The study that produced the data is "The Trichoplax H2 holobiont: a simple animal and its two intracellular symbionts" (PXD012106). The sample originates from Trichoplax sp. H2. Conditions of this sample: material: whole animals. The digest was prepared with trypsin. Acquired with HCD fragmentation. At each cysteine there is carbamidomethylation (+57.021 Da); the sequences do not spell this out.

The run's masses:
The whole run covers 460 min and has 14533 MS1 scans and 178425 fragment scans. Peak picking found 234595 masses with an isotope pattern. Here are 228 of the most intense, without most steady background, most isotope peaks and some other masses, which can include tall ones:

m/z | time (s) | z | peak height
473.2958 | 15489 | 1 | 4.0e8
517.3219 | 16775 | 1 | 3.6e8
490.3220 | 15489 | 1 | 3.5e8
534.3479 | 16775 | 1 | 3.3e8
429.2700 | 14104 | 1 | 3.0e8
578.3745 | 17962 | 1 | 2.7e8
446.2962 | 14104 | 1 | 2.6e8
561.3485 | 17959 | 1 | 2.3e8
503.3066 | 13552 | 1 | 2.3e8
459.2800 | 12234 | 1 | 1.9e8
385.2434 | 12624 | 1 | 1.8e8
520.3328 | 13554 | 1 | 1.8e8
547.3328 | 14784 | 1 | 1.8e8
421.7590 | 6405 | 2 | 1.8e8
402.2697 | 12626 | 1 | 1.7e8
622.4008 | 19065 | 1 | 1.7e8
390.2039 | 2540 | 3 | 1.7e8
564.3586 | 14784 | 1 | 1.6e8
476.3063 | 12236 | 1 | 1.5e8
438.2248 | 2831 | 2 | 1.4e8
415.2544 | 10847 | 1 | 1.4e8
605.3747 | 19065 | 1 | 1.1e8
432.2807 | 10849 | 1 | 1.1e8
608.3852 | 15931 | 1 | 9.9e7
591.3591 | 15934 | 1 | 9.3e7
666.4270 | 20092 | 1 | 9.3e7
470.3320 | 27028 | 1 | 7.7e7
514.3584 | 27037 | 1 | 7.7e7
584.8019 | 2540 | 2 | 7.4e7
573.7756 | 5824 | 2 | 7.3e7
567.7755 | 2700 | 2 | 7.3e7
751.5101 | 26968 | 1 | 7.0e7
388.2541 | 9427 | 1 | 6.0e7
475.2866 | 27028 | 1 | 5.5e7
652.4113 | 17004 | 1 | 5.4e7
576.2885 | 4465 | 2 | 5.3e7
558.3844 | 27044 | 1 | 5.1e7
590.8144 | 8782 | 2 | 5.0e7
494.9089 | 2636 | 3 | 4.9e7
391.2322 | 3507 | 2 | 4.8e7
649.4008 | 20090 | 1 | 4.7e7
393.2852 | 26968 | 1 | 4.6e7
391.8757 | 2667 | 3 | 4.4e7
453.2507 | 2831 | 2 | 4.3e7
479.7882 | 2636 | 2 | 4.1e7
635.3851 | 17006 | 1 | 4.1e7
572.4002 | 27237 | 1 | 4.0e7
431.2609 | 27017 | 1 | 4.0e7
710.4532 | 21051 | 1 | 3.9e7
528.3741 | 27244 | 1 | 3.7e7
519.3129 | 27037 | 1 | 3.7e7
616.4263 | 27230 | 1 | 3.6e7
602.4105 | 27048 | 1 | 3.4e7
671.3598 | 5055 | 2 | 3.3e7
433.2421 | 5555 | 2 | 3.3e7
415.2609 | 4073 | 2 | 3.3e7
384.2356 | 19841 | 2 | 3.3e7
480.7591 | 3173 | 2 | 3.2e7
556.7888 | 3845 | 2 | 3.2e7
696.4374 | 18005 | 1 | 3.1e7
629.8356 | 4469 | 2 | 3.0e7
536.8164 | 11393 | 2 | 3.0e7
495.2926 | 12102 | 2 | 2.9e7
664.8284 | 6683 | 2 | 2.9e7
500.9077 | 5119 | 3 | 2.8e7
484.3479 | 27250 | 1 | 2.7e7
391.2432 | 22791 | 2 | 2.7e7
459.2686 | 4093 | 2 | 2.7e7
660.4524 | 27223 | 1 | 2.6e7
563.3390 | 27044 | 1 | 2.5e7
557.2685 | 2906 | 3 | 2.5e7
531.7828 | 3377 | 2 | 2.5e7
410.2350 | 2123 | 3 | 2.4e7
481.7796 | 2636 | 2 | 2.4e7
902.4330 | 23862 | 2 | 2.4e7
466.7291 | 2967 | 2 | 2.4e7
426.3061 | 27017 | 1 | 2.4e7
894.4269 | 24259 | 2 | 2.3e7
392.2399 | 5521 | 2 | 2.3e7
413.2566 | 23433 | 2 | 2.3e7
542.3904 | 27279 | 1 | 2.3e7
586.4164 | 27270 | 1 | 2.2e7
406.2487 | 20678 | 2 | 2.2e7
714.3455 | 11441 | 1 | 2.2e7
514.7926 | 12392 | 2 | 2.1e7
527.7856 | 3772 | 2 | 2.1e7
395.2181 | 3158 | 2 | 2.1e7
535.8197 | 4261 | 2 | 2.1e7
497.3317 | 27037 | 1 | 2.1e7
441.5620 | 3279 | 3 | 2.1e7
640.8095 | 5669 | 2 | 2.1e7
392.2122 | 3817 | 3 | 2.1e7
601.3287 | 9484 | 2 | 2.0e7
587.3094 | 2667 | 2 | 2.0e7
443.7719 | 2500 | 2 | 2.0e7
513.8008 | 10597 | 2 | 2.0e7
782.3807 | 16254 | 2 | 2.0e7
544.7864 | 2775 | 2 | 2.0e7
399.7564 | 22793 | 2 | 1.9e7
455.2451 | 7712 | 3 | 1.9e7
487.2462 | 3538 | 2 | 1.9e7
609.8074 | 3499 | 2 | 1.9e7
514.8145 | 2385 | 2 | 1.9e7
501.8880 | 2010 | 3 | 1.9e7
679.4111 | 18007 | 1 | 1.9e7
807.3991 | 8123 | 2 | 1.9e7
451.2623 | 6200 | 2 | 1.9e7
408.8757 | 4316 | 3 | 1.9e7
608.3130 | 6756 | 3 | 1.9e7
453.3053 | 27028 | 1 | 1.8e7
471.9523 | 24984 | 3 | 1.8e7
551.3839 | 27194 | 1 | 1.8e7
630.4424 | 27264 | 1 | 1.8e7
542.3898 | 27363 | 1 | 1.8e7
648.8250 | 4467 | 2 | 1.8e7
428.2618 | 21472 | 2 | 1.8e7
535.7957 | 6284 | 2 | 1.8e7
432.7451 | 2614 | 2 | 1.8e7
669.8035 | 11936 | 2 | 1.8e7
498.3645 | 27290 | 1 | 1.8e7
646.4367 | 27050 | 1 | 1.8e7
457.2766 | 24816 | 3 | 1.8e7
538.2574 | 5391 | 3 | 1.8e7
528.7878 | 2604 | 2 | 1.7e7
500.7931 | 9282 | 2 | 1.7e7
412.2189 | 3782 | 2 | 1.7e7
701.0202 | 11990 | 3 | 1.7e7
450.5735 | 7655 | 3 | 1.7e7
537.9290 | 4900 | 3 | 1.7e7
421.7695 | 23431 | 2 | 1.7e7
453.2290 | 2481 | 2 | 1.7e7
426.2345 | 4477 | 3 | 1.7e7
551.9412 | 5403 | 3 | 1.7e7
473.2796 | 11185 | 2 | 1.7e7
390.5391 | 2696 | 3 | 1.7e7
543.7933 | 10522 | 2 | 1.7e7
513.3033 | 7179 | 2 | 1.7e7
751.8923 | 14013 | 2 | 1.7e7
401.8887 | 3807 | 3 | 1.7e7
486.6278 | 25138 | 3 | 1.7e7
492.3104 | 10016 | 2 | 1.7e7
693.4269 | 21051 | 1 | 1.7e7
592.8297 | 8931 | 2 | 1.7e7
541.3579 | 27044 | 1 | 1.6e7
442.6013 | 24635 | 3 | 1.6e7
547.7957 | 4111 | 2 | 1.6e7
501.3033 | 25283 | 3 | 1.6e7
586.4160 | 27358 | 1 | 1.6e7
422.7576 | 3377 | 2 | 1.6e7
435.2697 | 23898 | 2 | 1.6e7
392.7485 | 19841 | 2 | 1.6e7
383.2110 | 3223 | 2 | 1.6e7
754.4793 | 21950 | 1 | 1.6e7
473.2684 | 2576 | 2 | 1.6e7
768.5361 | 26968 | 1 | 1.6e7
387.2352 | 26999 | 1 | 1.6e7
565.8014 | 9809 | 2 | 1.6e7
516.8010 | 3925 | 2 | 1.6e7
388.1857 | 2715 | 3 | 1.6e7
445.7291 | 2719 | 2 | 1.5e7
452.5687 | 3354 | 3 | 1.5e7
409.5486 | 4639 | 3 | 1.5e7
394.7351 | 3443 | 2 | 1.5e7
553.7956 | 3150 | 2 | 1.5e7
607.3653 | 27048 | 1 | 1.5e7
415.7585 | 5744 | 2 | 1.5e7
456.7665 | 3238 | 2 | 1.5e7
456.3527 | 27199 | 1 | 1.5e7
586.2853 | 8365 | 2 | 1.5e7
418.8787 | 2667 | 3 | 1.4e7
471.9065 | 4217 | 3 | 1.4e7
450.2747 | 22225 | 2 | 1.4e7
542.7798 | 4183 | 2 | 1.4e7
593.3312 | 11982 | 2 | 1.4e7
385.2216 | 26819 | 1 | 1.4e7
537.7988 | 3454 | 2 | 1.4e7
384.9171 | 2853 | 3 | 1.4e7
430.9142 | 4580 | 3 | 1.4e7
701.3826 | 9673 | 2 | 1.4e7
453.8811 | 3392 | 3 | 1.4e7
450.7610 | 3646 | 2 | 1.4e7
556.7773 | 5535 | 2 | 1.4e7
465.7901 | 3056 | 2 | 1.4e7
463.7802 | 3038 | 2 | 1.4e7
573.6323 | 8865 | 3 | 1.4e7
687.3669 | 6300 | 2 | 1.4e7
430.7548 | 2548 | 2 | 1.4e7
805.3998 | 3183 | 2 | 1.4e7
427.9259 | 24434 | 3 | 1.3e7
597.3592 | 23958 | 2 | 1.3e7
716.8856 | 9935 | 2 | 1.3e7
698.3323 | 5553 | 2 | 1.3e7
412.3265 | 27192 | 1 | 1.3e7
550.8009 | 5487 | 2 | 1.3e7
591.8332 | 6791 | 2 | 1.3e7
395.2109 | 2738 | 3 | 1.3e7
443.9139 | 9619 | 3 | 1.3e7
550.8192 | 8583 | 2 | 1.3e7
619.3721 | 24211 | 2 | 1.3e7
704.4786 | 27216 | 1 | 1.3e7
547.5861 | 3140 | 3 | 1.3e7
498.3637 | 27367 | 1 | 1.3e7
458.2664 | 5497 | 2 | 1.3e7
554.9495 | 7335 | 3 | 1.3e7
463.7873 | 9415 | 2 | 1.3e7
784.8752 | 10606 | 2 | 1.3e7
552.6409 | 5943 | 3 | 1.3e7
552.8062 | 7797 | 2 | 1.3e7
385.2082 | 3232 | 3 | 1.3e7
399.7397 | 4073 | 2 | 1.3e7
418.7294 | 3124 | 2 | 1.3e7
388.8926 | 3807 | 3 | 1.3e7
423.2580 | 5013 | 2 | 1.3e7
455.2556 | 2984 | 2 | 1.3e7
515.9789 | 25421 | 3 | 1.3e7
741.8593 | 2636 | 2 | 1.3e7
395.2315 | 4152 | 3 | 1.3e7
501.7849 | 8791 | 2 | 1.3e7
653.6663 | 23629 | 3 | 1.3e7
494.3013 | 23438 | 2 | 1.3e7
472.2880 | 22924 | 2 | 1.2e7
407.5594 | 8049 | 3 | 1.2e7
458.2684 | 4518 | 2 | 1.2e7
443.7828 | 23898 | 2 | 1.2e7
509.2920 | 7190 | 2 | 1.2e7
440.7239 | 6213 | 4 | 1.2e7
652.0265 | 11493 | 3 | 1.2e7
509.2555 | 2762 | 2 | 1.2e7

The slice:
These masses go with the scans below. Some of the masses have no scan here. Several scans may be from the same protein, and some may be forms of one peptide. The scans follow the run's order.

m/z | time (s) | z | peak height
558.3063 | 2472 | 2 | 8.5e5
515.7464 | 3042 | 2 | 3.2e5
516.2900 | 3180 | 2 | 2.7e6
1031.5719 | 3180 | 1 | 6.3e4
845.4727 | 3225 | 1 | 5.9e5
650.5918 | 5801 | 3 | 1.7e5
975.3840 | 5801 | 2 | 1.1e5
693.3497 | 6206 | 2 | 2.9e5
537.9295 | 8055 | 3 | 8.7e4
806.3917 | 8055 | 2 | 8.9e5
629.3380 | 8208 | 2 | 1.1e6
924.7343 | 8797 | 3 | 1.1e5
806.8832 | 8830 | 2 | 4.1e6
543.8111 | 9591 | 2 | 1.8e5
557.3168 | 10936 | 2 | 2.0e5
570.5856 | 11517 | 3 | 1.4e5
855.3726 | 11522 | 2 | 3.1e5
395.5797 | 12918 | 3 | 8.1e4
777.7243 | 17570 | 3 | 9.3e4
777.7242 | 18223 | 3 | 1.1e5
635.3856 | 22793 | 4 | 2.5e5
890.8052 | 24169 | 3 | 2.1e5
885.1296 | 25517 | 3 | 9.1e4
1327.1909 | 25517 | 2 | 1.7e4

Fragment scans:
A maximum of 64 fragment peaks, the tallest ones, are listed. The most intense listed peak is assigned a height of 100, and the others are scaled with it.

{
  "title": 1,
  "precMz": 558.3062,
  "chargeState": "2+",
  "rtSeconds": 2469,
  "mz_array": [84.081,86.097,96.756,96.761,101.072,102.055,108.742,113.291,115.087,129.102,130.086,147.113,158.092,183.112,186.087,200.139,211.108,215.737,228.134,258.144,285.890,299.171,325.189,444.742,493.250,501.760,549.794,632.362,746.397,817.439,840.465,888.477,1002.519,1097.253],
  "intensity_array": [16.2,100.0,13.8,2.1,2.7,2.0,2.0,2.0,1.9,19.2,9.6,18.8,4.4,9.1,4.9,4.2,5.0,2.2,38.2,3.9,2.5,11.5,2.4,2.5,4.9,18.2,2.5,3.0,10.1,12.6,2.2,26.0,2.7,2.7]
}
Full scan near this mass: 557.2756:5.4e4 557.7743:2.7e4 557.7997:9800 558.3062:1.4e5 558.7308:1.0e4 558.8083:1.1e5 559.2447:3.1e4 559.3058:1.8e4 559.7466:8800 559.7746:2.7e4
Ion assignments:
86.097 immonium L/I
228.134 b2
888.477 y8
129.102 y1-H2O
147.113 y1
501.760 y9++
84.081 immonium K-NH3
817.439 y7
299.171 b3
746.397 y6
130.086 y1-NH3
211.108 b2-NH3
186.087 int. NA
493.250 y9-NH3++
158.092 int. NA-CO
200.139 a2
258.144 y2-H2O
632.362 y5
1002.519 y9
549.794 parent-NH3++
444.742 y8++
102.055 immonium E
Best candidate: INAANDKIEK (0.99)

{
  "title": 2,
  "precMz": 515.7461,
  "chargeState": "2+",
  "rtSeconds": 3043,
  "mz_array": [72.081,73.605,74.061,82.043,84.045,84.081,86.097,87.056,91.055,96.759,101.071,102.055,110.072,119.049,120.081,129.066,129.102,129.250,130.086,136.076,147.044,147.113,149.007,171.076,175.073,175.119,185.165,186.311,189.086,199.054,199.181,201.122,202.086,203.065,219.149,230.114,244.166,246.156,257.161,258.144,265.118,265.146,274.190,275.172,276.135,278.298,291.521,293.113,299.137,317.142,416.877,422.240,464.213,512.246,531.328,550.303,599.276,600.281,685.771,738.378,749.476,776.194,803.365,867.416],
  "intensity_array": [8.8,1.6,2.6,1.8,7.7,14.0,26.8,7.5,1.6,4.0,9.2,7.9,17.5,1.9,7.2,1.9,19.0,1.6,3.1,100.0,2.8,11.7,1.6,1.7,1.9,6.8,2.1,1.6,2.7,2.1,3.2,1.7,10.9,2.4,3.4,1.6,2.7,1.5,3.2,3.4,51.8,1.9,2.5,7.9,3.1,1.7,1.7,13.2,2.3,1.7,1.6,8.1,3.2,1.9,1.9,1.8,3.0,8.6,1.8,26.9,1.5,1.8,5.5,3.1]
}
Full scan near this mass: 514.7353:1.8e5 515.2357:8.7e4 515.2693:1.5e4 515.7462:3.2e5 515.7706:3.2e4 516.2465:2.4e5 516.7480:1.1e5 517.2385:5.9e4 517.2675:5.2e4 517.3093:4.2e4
Ion assignments:
136.076 immonium Y
265.118 a2
738.378 y6
129.102 y1-H2O
84.081 immonium K-NH3
293.113 b2
147.113 y1
101.071 immonium Q
422.240 y3
275.172 y2
102.055 immonium E
84.045 immonium E-H2O
120.081 immonium F
258.144 y2-NH3
257.161 y2-H2O
464.213 int. STQF
867.416 y7
276.135 int. QF
130.086 y1-NH3
189.086 int. ST
74.061 immonium T
550.303 y4
171.076 int. ST-H2O
230.114 int. TQ
Best candidate: YESTQFQK (0.99)

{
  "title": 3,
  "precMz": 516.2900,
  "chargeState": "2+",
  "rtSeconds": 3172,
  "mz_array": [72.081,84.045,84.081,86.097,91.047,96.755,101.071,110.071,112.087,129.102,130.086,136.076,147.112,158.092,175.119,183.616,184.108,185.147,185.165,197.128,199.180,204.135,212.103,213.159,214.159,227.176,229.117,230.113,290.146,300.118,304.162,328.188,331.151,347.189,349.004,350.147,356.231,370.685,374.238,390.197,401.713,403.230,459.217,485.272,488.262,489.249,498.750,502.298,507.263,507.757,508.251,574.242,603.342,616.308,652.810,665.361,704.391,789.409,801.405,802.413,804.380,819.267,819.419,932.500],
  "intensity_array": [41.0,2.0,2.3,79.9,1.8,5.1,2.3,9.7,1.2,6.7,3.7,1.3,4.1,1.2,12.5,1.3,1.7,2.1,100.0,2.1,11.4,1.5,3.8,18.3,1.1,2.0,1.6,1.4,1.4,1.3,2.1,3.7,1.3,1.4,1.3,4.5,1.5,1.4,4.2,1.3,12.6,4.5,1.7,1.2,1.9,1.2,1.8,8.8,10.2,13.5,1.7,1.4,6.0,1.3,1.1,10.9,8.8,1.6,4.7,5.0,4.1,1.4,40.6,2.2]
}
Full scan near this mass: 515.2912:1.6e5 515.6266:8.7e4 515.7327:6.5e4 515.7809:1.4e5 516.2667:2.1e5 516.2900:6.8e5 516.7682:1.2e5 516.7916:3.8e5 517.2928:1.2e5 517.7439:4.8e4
Ion assignments:
185.165 a2
86.097 immonium L/I
72.081 immonium V
819.419 y7
213.159 b2
502.298 y4
704.391 y6
129.102 y1-H2O
603.342 y5
801.405 y7-H2O
374.238 y3
147.112 y1
212.103 int. TQ-H2O
328.188 b3
130.086 y1-NH3
101.071 immonium Q
84.081 immonium K-NH3
932.500 y8
84.045 immonium Q-NH3
459.217 int. TTQQ
229.117 int. ID
356.231 y3-H2O
230.113 int. TQ
485.272 y4-NH3
Best candidate: VIDTTQQVK (0.99)

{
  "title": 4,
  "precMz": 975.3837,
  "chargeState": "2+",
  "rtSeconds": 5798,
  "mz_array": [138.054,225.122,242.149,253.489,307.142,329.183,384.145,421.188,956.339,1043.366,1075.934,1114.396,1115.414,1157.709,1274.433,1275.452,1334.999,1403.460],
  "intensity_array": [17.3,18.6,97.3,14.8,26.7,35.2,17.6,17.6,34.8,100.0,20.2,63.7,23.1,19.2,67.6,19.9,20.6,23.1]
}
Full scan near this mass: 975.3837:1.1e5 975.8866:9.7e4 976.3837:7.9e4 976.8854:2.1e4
Ion assignments:
1043.366 y9
242.149 b2
1274.433 y11
1114.396 y10
329.183 b3
956.339 y8
307.142 y2
1403.460 y12
225.122 b2-NH3
421.188 y3
Best candidate: LQSFAECASGSCCANCK (0.99)

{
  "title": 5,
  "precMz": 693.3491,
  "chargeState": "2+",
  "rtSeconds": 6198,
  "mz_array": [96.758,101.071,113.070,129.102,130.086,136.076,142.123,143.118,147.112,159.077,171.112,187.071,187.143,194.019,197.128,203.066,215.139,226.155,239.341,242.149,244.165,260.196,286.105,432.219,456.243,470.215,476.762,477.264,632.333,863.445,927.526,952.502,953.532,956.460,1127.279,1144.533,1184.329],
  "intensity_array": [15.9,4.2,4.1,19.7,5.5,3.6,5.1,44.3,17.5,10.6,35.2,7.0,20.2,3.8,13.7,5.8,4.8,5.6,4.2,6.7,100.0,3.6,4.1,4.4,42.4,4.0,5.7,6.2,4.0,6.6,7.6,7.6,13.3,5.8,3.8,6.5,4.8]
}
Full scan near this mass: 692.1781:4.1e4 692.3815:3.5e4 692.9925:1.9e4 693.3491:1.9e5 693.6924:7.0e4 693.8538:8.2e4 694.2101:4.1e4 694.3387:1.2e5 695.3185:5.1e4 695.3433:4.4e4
Ion assignments:
244.165 y2
143.118 a2
456.243 y4
171.112 b2
129.102 y1-H2O
147.112 y1
197.128 int. VP
159.077 int. AS
242.149 b3
1144.533 y11
956.460 y9
226.155 y2-H2O
130.086 y1-NH3
Best candidate: GLASTENASVPDPK (0.90)

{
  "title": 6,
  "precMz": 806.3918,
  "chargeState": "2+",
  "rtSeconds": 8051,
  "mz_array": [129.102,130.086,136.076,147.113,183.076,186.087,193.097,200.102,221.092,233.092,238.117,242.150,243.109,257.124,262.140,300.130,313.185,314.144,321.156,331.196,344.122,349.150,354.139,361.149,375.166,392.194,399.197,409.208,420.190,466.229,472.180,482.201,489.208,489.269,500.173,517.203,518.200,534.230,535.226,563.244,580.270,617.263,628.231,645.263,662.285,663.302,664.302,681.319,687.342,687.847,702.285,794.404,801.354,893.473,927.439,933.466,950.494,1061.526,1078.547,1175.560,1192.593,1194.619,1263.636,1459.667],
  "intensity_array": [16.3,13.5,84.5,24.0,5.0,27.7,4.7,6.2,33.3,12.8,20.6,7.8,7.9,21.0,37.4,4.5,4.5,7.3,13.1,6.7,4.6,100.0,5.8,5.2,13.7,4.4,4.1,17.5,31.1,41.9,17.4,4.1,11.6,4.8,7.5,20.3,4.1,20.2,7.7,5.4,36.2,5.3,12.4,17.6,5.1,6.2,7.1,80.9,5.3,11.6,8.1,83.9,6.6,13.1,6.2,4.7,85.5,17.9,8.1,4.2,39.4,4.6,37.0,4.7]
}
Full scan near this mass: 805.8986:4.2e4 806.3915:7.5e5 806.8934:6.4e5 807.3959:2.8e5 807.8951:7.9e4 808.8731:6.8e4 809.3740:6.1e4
Ion assignments:
349.150 b3
950.494 y9
136.076 immonium Y
794.404 y7
681.319 y6
1192.593 y11
1263.636 y12
580.270 y5
221.092 b2
420.190 b4
186.087 int. GQ
147.113 y1
257.124 int. GQA
517.203 b5-NH3
534.230 b5
1061.526 y10-NH3
645.263 b6-NH3
129.102 y1-H2O
130.086 y1-NH3
321.156 a3
893.473 y8
702.285 b7-NH3
1078.547 y10
243.109 int. NQ
314.144 int. QAN
801.354 b8-NH3
663.302 y6-H2O
200.102 int. QA
563.244 y5-NH3
687.342 y13-H2O++
662.285 b6
933.466 y9-NH3
193.097 a2
300.130 int. NQG
392.194 a4
1175.560 y11-NH3
399.197 int. NQGV
Best candidate: YGQANQGVITDGFNK (0.99)

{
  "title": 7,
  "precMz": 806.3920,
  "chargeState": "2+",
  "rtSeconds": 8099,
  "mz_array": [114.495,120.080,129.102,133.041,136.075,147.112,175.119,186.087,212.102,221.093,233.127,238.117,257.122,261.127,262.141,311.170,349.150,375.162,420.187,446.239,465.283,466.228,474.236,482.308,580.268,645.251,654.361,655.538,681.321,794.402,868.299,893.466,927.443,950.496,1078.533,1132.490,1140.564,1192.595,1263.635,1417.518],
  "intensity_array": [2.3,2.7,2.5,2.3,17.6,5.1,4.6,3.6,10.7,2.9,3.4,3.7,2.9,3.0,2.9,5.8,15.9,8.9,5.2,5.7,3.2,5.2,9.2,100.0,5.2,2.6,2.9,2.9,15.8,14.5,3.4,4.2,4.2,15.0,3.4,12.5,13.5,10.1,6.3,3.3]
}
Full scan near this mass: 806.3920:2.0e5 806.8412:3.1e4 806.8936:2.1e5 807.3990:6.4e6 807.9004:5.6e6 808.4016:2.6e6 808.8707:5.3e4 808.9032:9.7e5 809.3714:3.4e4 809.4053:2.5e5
The same precursor as scan 6. Shared peaks include scan 6's y5, y6, y7, y8, y9, y10, y11 and y12.
Ion assignments:
136.075 immonium Y
349.150 b3
681.321 y6
950.496 y9
794.402 y7
1192.595 y11
1263.635 y12
580.268 y5
420.187 b4
147.112 y1
893.466 y8
1078.533 y10
221.093 b2
257.122 int. GQA
120.080 immonium F
645.251 b6-NH3
129.102 y1-H2O
Best candidate: YGQANQGVITDGFNK (0.99)

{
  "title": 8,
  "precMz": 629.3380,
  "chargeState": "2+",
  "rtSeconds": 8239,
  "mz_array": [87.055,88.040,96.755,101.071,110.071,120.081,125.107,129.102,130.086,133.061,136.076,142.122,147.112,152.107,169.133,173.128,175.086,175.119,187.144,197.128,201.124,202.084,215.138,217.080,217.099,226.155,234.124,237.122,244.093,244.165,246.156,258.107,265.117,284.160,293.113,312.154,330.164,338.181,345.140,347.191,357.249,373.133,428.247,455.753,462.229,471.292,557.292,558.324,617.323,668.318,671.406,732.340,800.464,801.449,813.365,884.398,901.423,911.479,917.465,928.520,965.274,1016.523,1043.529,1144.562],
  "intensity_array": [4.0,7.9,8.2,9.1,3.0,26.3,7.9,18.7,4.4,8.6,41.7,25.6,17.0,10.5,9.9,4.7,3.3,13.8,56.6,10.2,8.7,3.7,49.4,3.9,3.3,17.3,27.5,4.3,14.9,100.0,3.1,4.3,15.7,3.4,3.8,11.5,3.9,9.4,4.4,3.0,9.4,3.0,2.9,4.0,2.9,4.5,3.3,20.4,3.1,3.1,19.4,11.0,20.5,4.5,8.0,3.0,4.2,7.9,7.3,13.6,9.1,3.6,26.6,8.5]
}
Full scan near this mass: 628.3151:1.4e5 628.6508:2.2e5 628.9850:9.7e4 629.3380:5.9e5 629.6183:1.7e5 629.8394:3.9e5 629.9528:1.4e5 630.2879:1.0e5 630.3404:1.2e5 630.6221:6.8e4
Ion assignments:
244.165 y2
187.144 a2
215.138 b2
1043.529 y9
558.324 y5
671.406 y6
129.102 y1-H2O
226.155 y2-H2O
147.112 y1
244.093 int. DQ
312.154 b3-H2O
197.128 b2-H2O
357.249 y3
101.071 immonium Q
201.124 int. LS
88.040 immonium D
911.479 y8-NH3
173.128 int. LS-CO
471.292 y4
345.140 int. TDQ
130.086 y1-NH3
258.107 int. QE
901.423 b8
455.753 y8-H2O++
87.055 immonium N
217.080 int. TD
330.164 b3
202.084 int. SN
373.133 int. DQE
884.398 b8-NH3
428.247 int. LSNI
Best candidate: LTDQELSNIPK (0.99)

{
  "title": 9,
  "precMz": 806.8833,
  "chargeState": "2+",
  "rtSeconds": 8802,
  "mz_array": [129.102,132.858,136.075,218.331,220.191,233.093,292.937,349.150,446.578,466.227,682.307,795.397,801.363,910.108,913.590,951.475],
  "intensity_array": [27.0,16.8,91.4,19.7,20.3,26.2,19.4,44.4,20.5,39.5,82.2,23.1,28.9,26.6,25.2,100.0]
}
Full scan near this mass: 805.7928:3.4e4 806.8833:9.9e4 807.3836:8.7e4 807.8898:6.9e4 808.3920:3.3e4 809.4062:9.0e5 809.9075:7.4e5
Against scan 7, the neutral mass is about 0.98 Da heavier. Shared peaks include scan 7's b3. Moved by the same mass: scan 7's y6 to 682.307, y7 to 795.397, y9 to 951.475.
Ion assignments:
951.475 y9
136.075 immonium Y
682.307 y6
349.150 b3
466.227 y4
801.363 b8-NH3
129.102 y1-H2O
795.397 y7
Best candidate: YGQANQGVITDGFN[Deamidated]K (0.85)

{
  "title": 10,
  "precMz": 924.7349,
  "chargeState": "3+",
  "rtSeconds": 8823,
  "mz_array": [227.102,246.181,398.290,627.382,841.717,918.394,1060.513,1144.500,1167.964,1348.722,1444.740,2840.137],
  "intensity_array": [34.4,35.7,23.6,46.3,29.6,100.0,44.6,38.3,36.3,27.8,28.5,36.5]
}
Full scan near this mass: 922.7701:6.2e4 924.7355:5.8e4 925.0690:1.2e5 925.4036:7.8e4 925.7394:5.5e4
Ion assignments:
918.394 b8
627.382 y6
1060.513 y10
1144.500 b10
246.181 y2
227.102 int. PE
Best candidate: KATNDCDLPEYCSGTSADCPANVVK (0.60)

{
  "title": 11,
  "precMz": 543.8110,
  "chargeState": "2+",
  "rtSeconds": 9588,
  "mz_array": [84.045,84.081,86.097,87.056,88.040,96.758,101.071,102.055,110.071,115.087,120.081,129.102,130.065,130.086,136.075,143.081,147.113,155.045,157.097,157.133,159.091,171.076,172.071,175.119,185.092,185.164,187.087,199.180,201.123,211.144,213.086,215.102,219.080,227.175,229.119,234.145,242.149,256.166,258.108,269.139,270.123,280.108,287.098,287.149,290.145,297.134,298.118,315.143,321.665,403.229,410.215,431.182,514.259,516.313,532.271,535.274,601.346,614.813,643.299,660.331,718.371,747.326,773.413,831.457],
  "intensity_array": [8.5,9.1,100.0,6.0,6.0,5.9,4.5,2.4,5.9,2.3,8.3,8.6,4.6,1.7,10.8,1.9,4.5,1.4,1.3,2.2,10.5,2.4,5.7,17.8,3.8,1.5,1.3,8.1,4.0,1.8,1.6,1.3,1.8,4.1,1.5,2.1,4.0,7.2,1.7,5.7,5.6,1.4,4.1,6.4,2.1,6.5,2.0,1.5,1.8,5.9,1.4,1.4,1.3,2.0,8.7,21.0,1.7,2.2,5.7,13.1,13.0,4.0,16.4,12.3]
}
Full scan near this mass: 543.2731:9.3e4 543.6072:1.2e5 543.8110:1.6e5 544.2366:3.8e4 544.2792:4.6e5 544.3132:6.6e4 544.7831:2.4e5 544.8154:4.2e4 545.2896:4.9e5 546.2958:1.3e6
Ion assignments:
86.097 immonium L/I
175.119 y1
718.371 y6
831.457 y7
84.045 immonium E-H2O
256.166 b3
88.040 immonium D
102.055 immonium E
115.087 a2
516.313 y4
143.081 b2
Best candidate: AAIISDEIVR (0.95)
Further peaks fit a co-eluting peptide: QWLQEIDR, charge 2, m/z 544.28; its peaks: y2 290.145, b2 315.143, y3 403.229, y4 532.271, y5 660.331, y6 773.413

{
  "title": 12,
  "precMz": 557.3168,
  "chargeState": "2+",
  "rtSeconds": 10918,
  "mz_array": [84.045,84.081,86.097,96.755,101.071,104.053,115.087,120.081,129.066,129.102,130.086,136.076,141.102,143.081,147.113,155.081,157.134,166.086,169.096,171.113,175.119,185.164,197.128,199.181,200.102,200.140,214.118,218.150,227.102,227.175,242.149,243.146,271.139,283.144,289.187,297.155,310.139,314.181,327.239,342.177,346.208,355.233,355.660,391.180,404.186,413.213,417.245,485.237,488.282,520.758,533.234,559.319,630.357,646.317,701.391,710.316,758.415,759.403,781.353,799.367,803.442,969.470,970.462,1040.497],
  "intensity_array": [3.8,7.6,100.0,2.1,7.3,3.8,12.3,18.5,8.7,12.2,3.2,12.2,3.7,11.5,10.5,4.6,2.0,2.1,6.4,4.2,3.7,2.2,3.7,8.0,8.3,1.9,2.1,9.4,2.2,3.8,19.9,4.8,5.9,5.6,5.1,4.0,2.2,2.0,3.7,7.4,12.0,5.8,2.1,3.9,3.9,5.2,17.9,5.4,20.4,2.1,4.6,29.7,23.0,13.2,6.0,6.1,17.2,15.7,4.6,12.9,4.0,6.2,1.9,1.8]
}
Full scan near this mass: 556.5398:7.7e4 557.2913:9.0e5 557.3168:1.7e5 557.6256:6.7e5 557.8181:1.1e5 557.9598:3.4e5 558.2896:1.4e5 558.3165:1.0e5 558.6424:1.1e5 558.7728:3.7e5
Ion assignments:
86.097 immonium L/I
242.149 b3
759.403 y7
646.317 y6
129.066 b2
101.071 a2
355.233 b4
533.234 y5
404.186 y4
84.045 immonium E-H2O
327.239 a4
175.119 y1
Best candidate: GALIIIEGGDR (0.99)
Further peaks fit a co-eluting peptide: APMPETTALGAAAAAGAAK, charge 3, m/z 557.29; its peaks: y1 147.113, b2 169.096, y2 218.150, y3 289.187, y4 346.208, y5 417.245, y6 488.282, y7 559.319, y8 630.357, y9 701.391, y10 758.415, b8 799.367, b10 969.470

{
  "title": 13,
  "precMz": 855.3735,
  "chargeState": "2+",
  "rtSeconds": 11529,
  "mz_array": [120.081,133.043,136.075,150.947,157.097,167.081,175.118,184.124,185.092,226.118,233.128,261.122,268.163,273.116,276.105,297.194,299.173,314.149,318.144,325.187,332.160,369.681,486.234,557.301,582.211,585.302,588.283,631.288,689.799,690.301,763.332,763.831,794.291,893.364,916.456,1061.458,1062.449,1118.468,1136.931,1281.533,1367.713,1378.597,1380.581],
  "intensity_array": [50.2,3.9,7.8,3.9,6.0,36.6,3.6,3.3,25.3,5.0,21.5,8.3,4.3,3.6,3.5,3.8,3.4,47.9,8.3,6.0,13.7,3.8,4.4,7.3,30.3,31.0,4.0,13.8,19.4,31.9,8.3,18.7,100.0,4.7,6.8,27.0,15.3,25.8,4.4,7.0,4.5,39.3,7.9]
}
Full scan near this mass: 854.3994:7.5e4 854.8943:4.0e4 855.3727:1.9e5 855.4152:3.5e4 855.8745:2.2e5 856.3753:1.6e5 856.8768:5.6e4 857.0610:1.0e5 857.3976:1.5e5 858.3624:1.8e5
Ion assignments:
794.291 y6
120.081 immonium F
314.149 b3-H2O
1378.597 y12
167.081 b2-H2O
690.301 y12++ isotope
585.302 int. PYGPAV
582.211 y4
1061.458 y9
1118.468 y10
185.092 b2
233.128 int. PY-CO
689.799 y12++
631.288 b6-H2O
332.160 b3
261.122 int. PY
763.332 y13++
318.144 int. PYG
136.075 immonium Y
1281.533 y11
916.456 b9
325.187 int. GPAV
157.097 a2
226.118 int. GPA
893.364 y7
486.234 int. PYGPA
268.163 int. PAV
133.043 immonium C(cam)
175.118 y1
Best candidate: PSFPYGPAVPDSCCR (0.99)

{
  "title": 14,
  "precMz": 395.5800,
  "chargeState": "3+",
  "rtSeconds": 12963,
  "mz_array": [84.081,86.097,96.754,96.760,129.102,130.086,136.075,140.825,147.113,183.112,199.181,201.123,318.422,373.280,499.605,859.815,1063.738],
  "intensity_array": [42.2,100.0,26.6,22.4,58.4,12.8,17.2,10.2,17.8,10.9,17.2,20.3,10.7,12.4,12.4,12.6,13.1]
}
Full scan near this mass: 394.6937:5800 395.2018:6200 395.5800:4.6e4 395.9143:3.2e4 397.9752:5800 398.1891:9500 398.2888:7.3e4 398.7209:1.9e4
Ion assignments:
86.097 immonium L/I
129.102 y1-H2O
84.081 immonium K-NH3
147.113 y1
130.086 y1-NH3
373.280 y3
Best candidate: KNRQVWLLK (0.70)

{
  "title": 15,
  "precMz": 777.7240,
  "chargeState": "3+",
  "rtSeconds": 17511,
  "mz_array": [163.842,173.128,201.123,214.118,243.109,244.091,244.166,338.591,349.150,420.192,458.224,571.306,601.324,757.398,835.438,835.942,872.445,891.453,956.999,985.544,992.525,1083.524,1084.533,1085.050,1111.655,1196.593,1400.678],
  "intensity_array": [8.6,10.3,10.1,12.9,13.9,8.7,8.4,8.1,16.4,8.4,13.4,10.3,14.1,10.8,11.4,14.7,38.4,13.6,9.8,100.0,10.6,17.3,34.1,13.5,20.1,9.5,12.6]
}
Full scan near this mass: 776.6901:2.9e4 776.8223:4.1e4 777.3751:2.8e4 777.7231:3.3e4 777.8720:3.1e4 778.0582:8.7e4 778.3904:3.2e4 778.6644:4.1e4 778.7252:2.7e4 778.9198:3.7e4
Compared with scan 7, this peptide measures about 719.38 Da heavier. The peaks in common include that scan's b3 and b4. Shifted by that mass: scan 7's y6 to 1400.678 (y12 here).
Ion assignments:
1084.533 y20++
349.150 b3
835.942 y15++ isotope
1400.678 y12
835.438 y15++
757.398 y13++
420.192 b4
Best candidate: YGQANQGVITDGFN[Deamidated]KLQTTFK (0.65) or YGQANQGVITDGFNKLQ[Deamidated]TTFK (0.10)

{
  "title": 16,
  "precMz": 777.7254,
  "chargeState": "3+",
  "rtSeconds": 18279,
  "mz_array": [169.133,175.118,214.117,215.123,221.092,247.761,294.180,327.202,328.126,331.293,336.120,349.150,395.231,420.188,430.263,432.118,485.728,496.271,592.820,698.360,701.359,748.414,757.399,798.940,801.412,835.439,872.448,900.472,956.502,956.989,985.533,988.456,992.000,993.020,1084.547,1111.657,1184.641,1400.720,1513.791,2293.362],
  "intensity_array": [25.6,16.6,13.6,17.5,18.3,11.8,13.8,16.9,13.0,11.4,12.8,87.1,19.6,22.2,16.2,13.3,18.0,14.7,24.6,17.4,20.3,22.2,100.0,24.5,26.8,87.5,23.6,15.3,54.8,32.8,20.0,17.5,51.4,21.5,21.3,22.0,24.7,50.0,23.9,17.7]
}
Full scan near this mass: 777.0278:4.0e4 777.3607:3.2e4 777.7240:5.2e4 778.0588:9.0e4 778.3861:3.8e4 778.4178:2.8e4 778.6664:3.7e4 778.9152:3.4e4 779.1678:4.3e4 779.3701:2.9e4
Relative to scan 9, this peptide measures about 718.40 Da heavier. Recurring here: scan 9's b3. Shifted by that mass: scan 9's y4 to 1184.641 (y10 here), y6 to 1400.720 (y12 here), y7 to 1513.791 (y13 here).
Ion assignments:
757.399 y13++
835.439 y15++
349.150 b3
956.502 y17++
992.000 y18++
1400.720 y12
1184.641 y10
592.820 y10++
1513.791 y13
420.188 b4
1084.547 y20++
395.231 y3
221.092 b2
496.271 y4
294.180 y2
Best candidate: YGQANQGVITDGFN[Deamidated]KLQTTFK (0.80) or YGQANQGVITDGFNKLQ[Deamidated]TTFK (0.10)

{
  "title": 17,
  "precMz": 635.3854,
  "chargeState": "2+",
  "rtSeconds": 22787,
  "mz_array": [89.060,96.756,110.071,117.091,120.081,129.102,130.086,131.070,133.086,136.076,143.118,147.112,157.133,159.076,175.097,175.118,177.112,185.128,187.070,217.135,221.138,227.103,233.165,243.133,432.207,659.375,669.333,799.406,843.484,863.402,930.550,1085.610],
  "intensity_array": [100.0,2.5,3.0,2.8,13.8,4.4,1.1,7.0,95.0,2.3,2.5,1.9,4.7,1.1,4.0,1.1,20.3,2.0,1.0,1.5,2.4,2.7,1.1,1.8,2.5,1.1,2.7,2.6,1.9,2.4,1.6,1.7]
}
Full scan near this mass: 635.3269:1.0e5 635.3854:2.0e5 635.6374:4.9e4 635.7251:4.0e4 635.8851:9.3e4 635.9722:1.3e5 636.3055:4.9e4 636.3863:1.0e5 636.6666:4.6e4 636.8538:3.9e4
Ion assignments: -
Best candidate: no reliable match

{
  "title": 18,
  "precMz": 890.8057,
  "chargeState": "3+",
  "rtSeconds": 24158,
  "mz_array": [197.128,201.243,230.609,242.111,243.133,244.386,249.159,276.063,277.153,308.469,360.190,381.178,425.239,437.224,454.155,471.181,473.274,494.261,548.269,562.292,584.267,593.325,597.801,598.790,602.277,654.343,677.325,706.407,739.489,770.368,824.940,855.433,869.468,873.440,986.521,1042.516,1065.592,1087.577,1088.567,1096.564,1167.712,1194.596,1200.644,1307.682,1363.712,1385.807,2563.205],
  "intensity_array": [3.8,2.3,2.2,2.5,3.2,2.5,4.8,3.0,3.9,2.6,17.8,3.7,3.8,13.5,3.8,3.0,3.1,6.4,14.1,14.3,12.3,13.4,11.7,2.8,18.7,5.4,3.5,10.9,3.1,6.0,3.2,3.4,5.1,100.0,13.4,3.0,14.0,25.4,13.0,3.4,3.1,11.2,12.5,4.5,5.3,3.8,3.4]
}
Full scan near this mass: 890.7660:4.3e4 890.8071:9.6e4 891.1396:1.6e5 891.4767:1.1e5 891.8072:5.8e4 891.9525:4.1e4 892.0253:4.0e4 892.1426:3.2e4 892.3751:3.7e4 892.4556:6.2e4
Ion assignments:
873.440 y8
1087.577 y10
602.277 b6
562.292 y5
437.224 y8++
593.325 int. PAPDLV
986.521 y9
1200.644 y11
584.267 b6-H2O
1194.596 b12
494.261 int. PAPDL
770.368 b8
1363.712 y12
249.159 int. IY-CO
1307.682 b13
277.153 int. IY
425.239 int. PDLV
197.128 int. PV
381.178 int. PAPD
677.325 y6
855.433 y8-H2O
471.181 b5-H2O
Best candidate: QSDTGIPAPDLVIYLTLPVDQATSR (0.90)

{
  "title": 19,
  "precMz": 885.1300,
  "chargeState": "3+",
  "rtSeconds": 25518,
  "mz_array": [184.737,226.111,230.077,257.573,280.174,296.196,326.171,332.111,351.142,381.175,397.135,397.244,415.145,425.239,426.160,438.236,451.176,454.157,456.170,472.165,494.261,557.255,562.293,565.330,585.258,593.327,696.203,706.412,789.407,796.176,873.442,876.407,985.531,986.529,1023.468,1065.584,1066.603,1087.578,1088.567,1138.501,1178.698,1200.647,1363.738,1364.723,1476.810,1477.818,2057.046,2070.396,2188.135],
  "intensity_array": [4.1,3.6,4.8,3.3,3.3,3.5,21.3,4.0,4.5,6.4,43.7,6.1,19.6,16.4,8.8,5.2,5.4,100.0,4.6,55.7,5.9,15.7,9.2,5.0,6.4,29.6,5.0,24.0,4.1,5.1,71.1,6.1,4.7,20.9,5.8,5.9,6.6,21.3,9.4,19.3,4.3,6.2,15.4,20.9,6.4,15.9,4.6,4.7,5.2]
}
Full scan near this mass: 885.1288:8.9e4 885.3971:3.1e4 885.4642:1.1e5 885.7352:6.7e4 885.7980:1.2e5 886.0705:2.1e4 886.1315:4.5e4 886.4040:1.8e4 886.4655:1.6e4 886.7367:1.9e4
Relative to scan 18, this peptide measures about 17.03 Da lighter. The peaks in common include that scan's y5, y8, y9, y10, y11 and y12. Moved by the same mass: that scan's b6 to 585.258.
Ion assignments:
454.157 b5-H2O
873.442 y8
472.165 b5
397.135 b4-H2O
593.327 int. PAPDLV
326.171 int. PDL
1087.578 y10
986.529 y9
415.145 b4
425.239 int. PDLV
557.255 a6
1363.738 y12
562.293 y5
381.175 int. PAPD
585.258 b6
1476.810 y13
1200.647 y11
494.261 int. PAPDL
Best candidate: [Gln->pyro-Glu]-QSDTGIPAPDLVIYLTLPVDQATSR (0.90)

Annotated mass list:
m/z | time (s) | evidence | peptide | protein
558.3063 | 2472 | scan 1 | INAANDKIEK | Prefoldin subunit 1 (B3S4N6)
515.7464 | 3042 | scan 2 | YESTQFQK | Thymidylate kinase (B3SBN8)
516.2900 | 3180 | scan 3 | VIDTTQQVK | Prefoldin subunit 1 (B3S4N6)
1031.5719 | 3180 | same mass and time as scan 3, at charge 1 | VIDTTQQVK | Prefoldin subunit 1 (B3S4N6)
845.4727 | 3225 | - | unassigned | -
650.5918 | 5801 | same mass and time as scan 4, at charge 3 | LQSFAECASGSCCANCK | Uncharacterized protein (B3SAV4)
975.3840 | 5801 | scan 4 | LQSFAECASGSCCANCK | Uncharacterized protein (B3SAV4)
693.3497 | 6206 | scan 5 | GLASTENASVPDPK | WKF domain-containing protein (B3RMG3)
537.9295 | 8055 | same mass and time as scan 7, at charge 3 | YGQANQGVITDGFNK | Tetraspanin (B3SBM3)
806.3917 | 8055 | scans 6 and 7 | YGQANQGVITDGFNK | Tetraspanin (B3SBM3)
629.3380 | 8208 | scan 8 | LTDQELSNIPK | Prefoldin subunit 1 (B3S4N6)
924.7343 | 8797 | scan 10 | KATNDCDLPEYCSGTSADCPANVVK (uncertain) | Uncharacterized protein (B3SAV4), if the peptide is right
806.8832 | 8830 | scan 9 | YGQANQGVITDGFN[Deamidated]K | Tetraspanin (B3SBM3)
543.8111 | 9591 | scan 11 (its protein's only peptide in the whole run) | AAIISDEIVR | RING-type E3 ubiquitin-protein ligase PPIL2 (B3S525) (rests on one peptide)
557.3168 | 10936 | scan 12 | GALIIIEGGDR | Thymidylate kinase (B3SBN8)
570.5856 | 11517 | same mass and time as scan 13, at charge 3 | PSFPYGPAVPDSCCR | Tetraspanin (B3SBM3)
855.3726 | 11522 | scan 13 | PSFPYGPAVPDSCCR | Tetraspanin (B3SBM3)
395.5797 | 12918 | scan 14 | KNRQVWLLK (uncertain) | WKF domain-containing protein (B3RMG3), if the peptide is right
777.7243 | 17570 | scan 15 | YGQANQGVITDGFN[Deamidated]KLQTTFK (uncertain) | Tetraspanin (B3SBM3), if the peptide is right
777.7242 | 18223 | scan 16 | YGQANQGVITDGFN[Deamidated]KLQTTFK (site uncertain) | Tetraspanin (B3SBM3)
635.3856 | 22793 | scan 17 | unassigned | -
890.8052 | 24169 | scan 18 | QSDTGIPAPDLVIYLTLPVDQATSR | Thymidylate kinase (B3SBN8)
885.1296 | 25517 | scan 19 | [Gln->pyro-Glu]-QSDTGIPAPDLVIYLTLPVDQATSR | Thymidylate kinase (B3SBN8)
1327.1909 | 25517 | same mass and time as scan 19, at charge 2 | [Gln->pyro-Glu]-QSDTGIPAPDLVIYLTLPVDQATSR | Thymidylate kinase (B3SBN8)

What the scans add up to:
- Scans 1, 3 and 8: 3 peptides of Prefoldin subunit 1 (TRIADDRAFT_59152, B3S4N6, Trichoplax adhaerens). These scans cover residues 44-52, 70-80 and 108-117 of its 121 residues.
- Scans 2, 12, 18 and 19: 3 peptides of Thymidylate kinase (TRIADDRAFT_32784, B3SBN8, Trichoplax adhaerens). These scans cover residues 8-18, 121-145 and 153-160 of its 211 residues.
- Scans 6, 7, 9, 13 and 16: 3 peptides of Tetraspanin (TRIADDRAFT_38462, B3SBM3, Trichoplax adhaerens). These scans cover residues 126-146 and 166-180 of its 252 residues. Scan 15 may belong here too.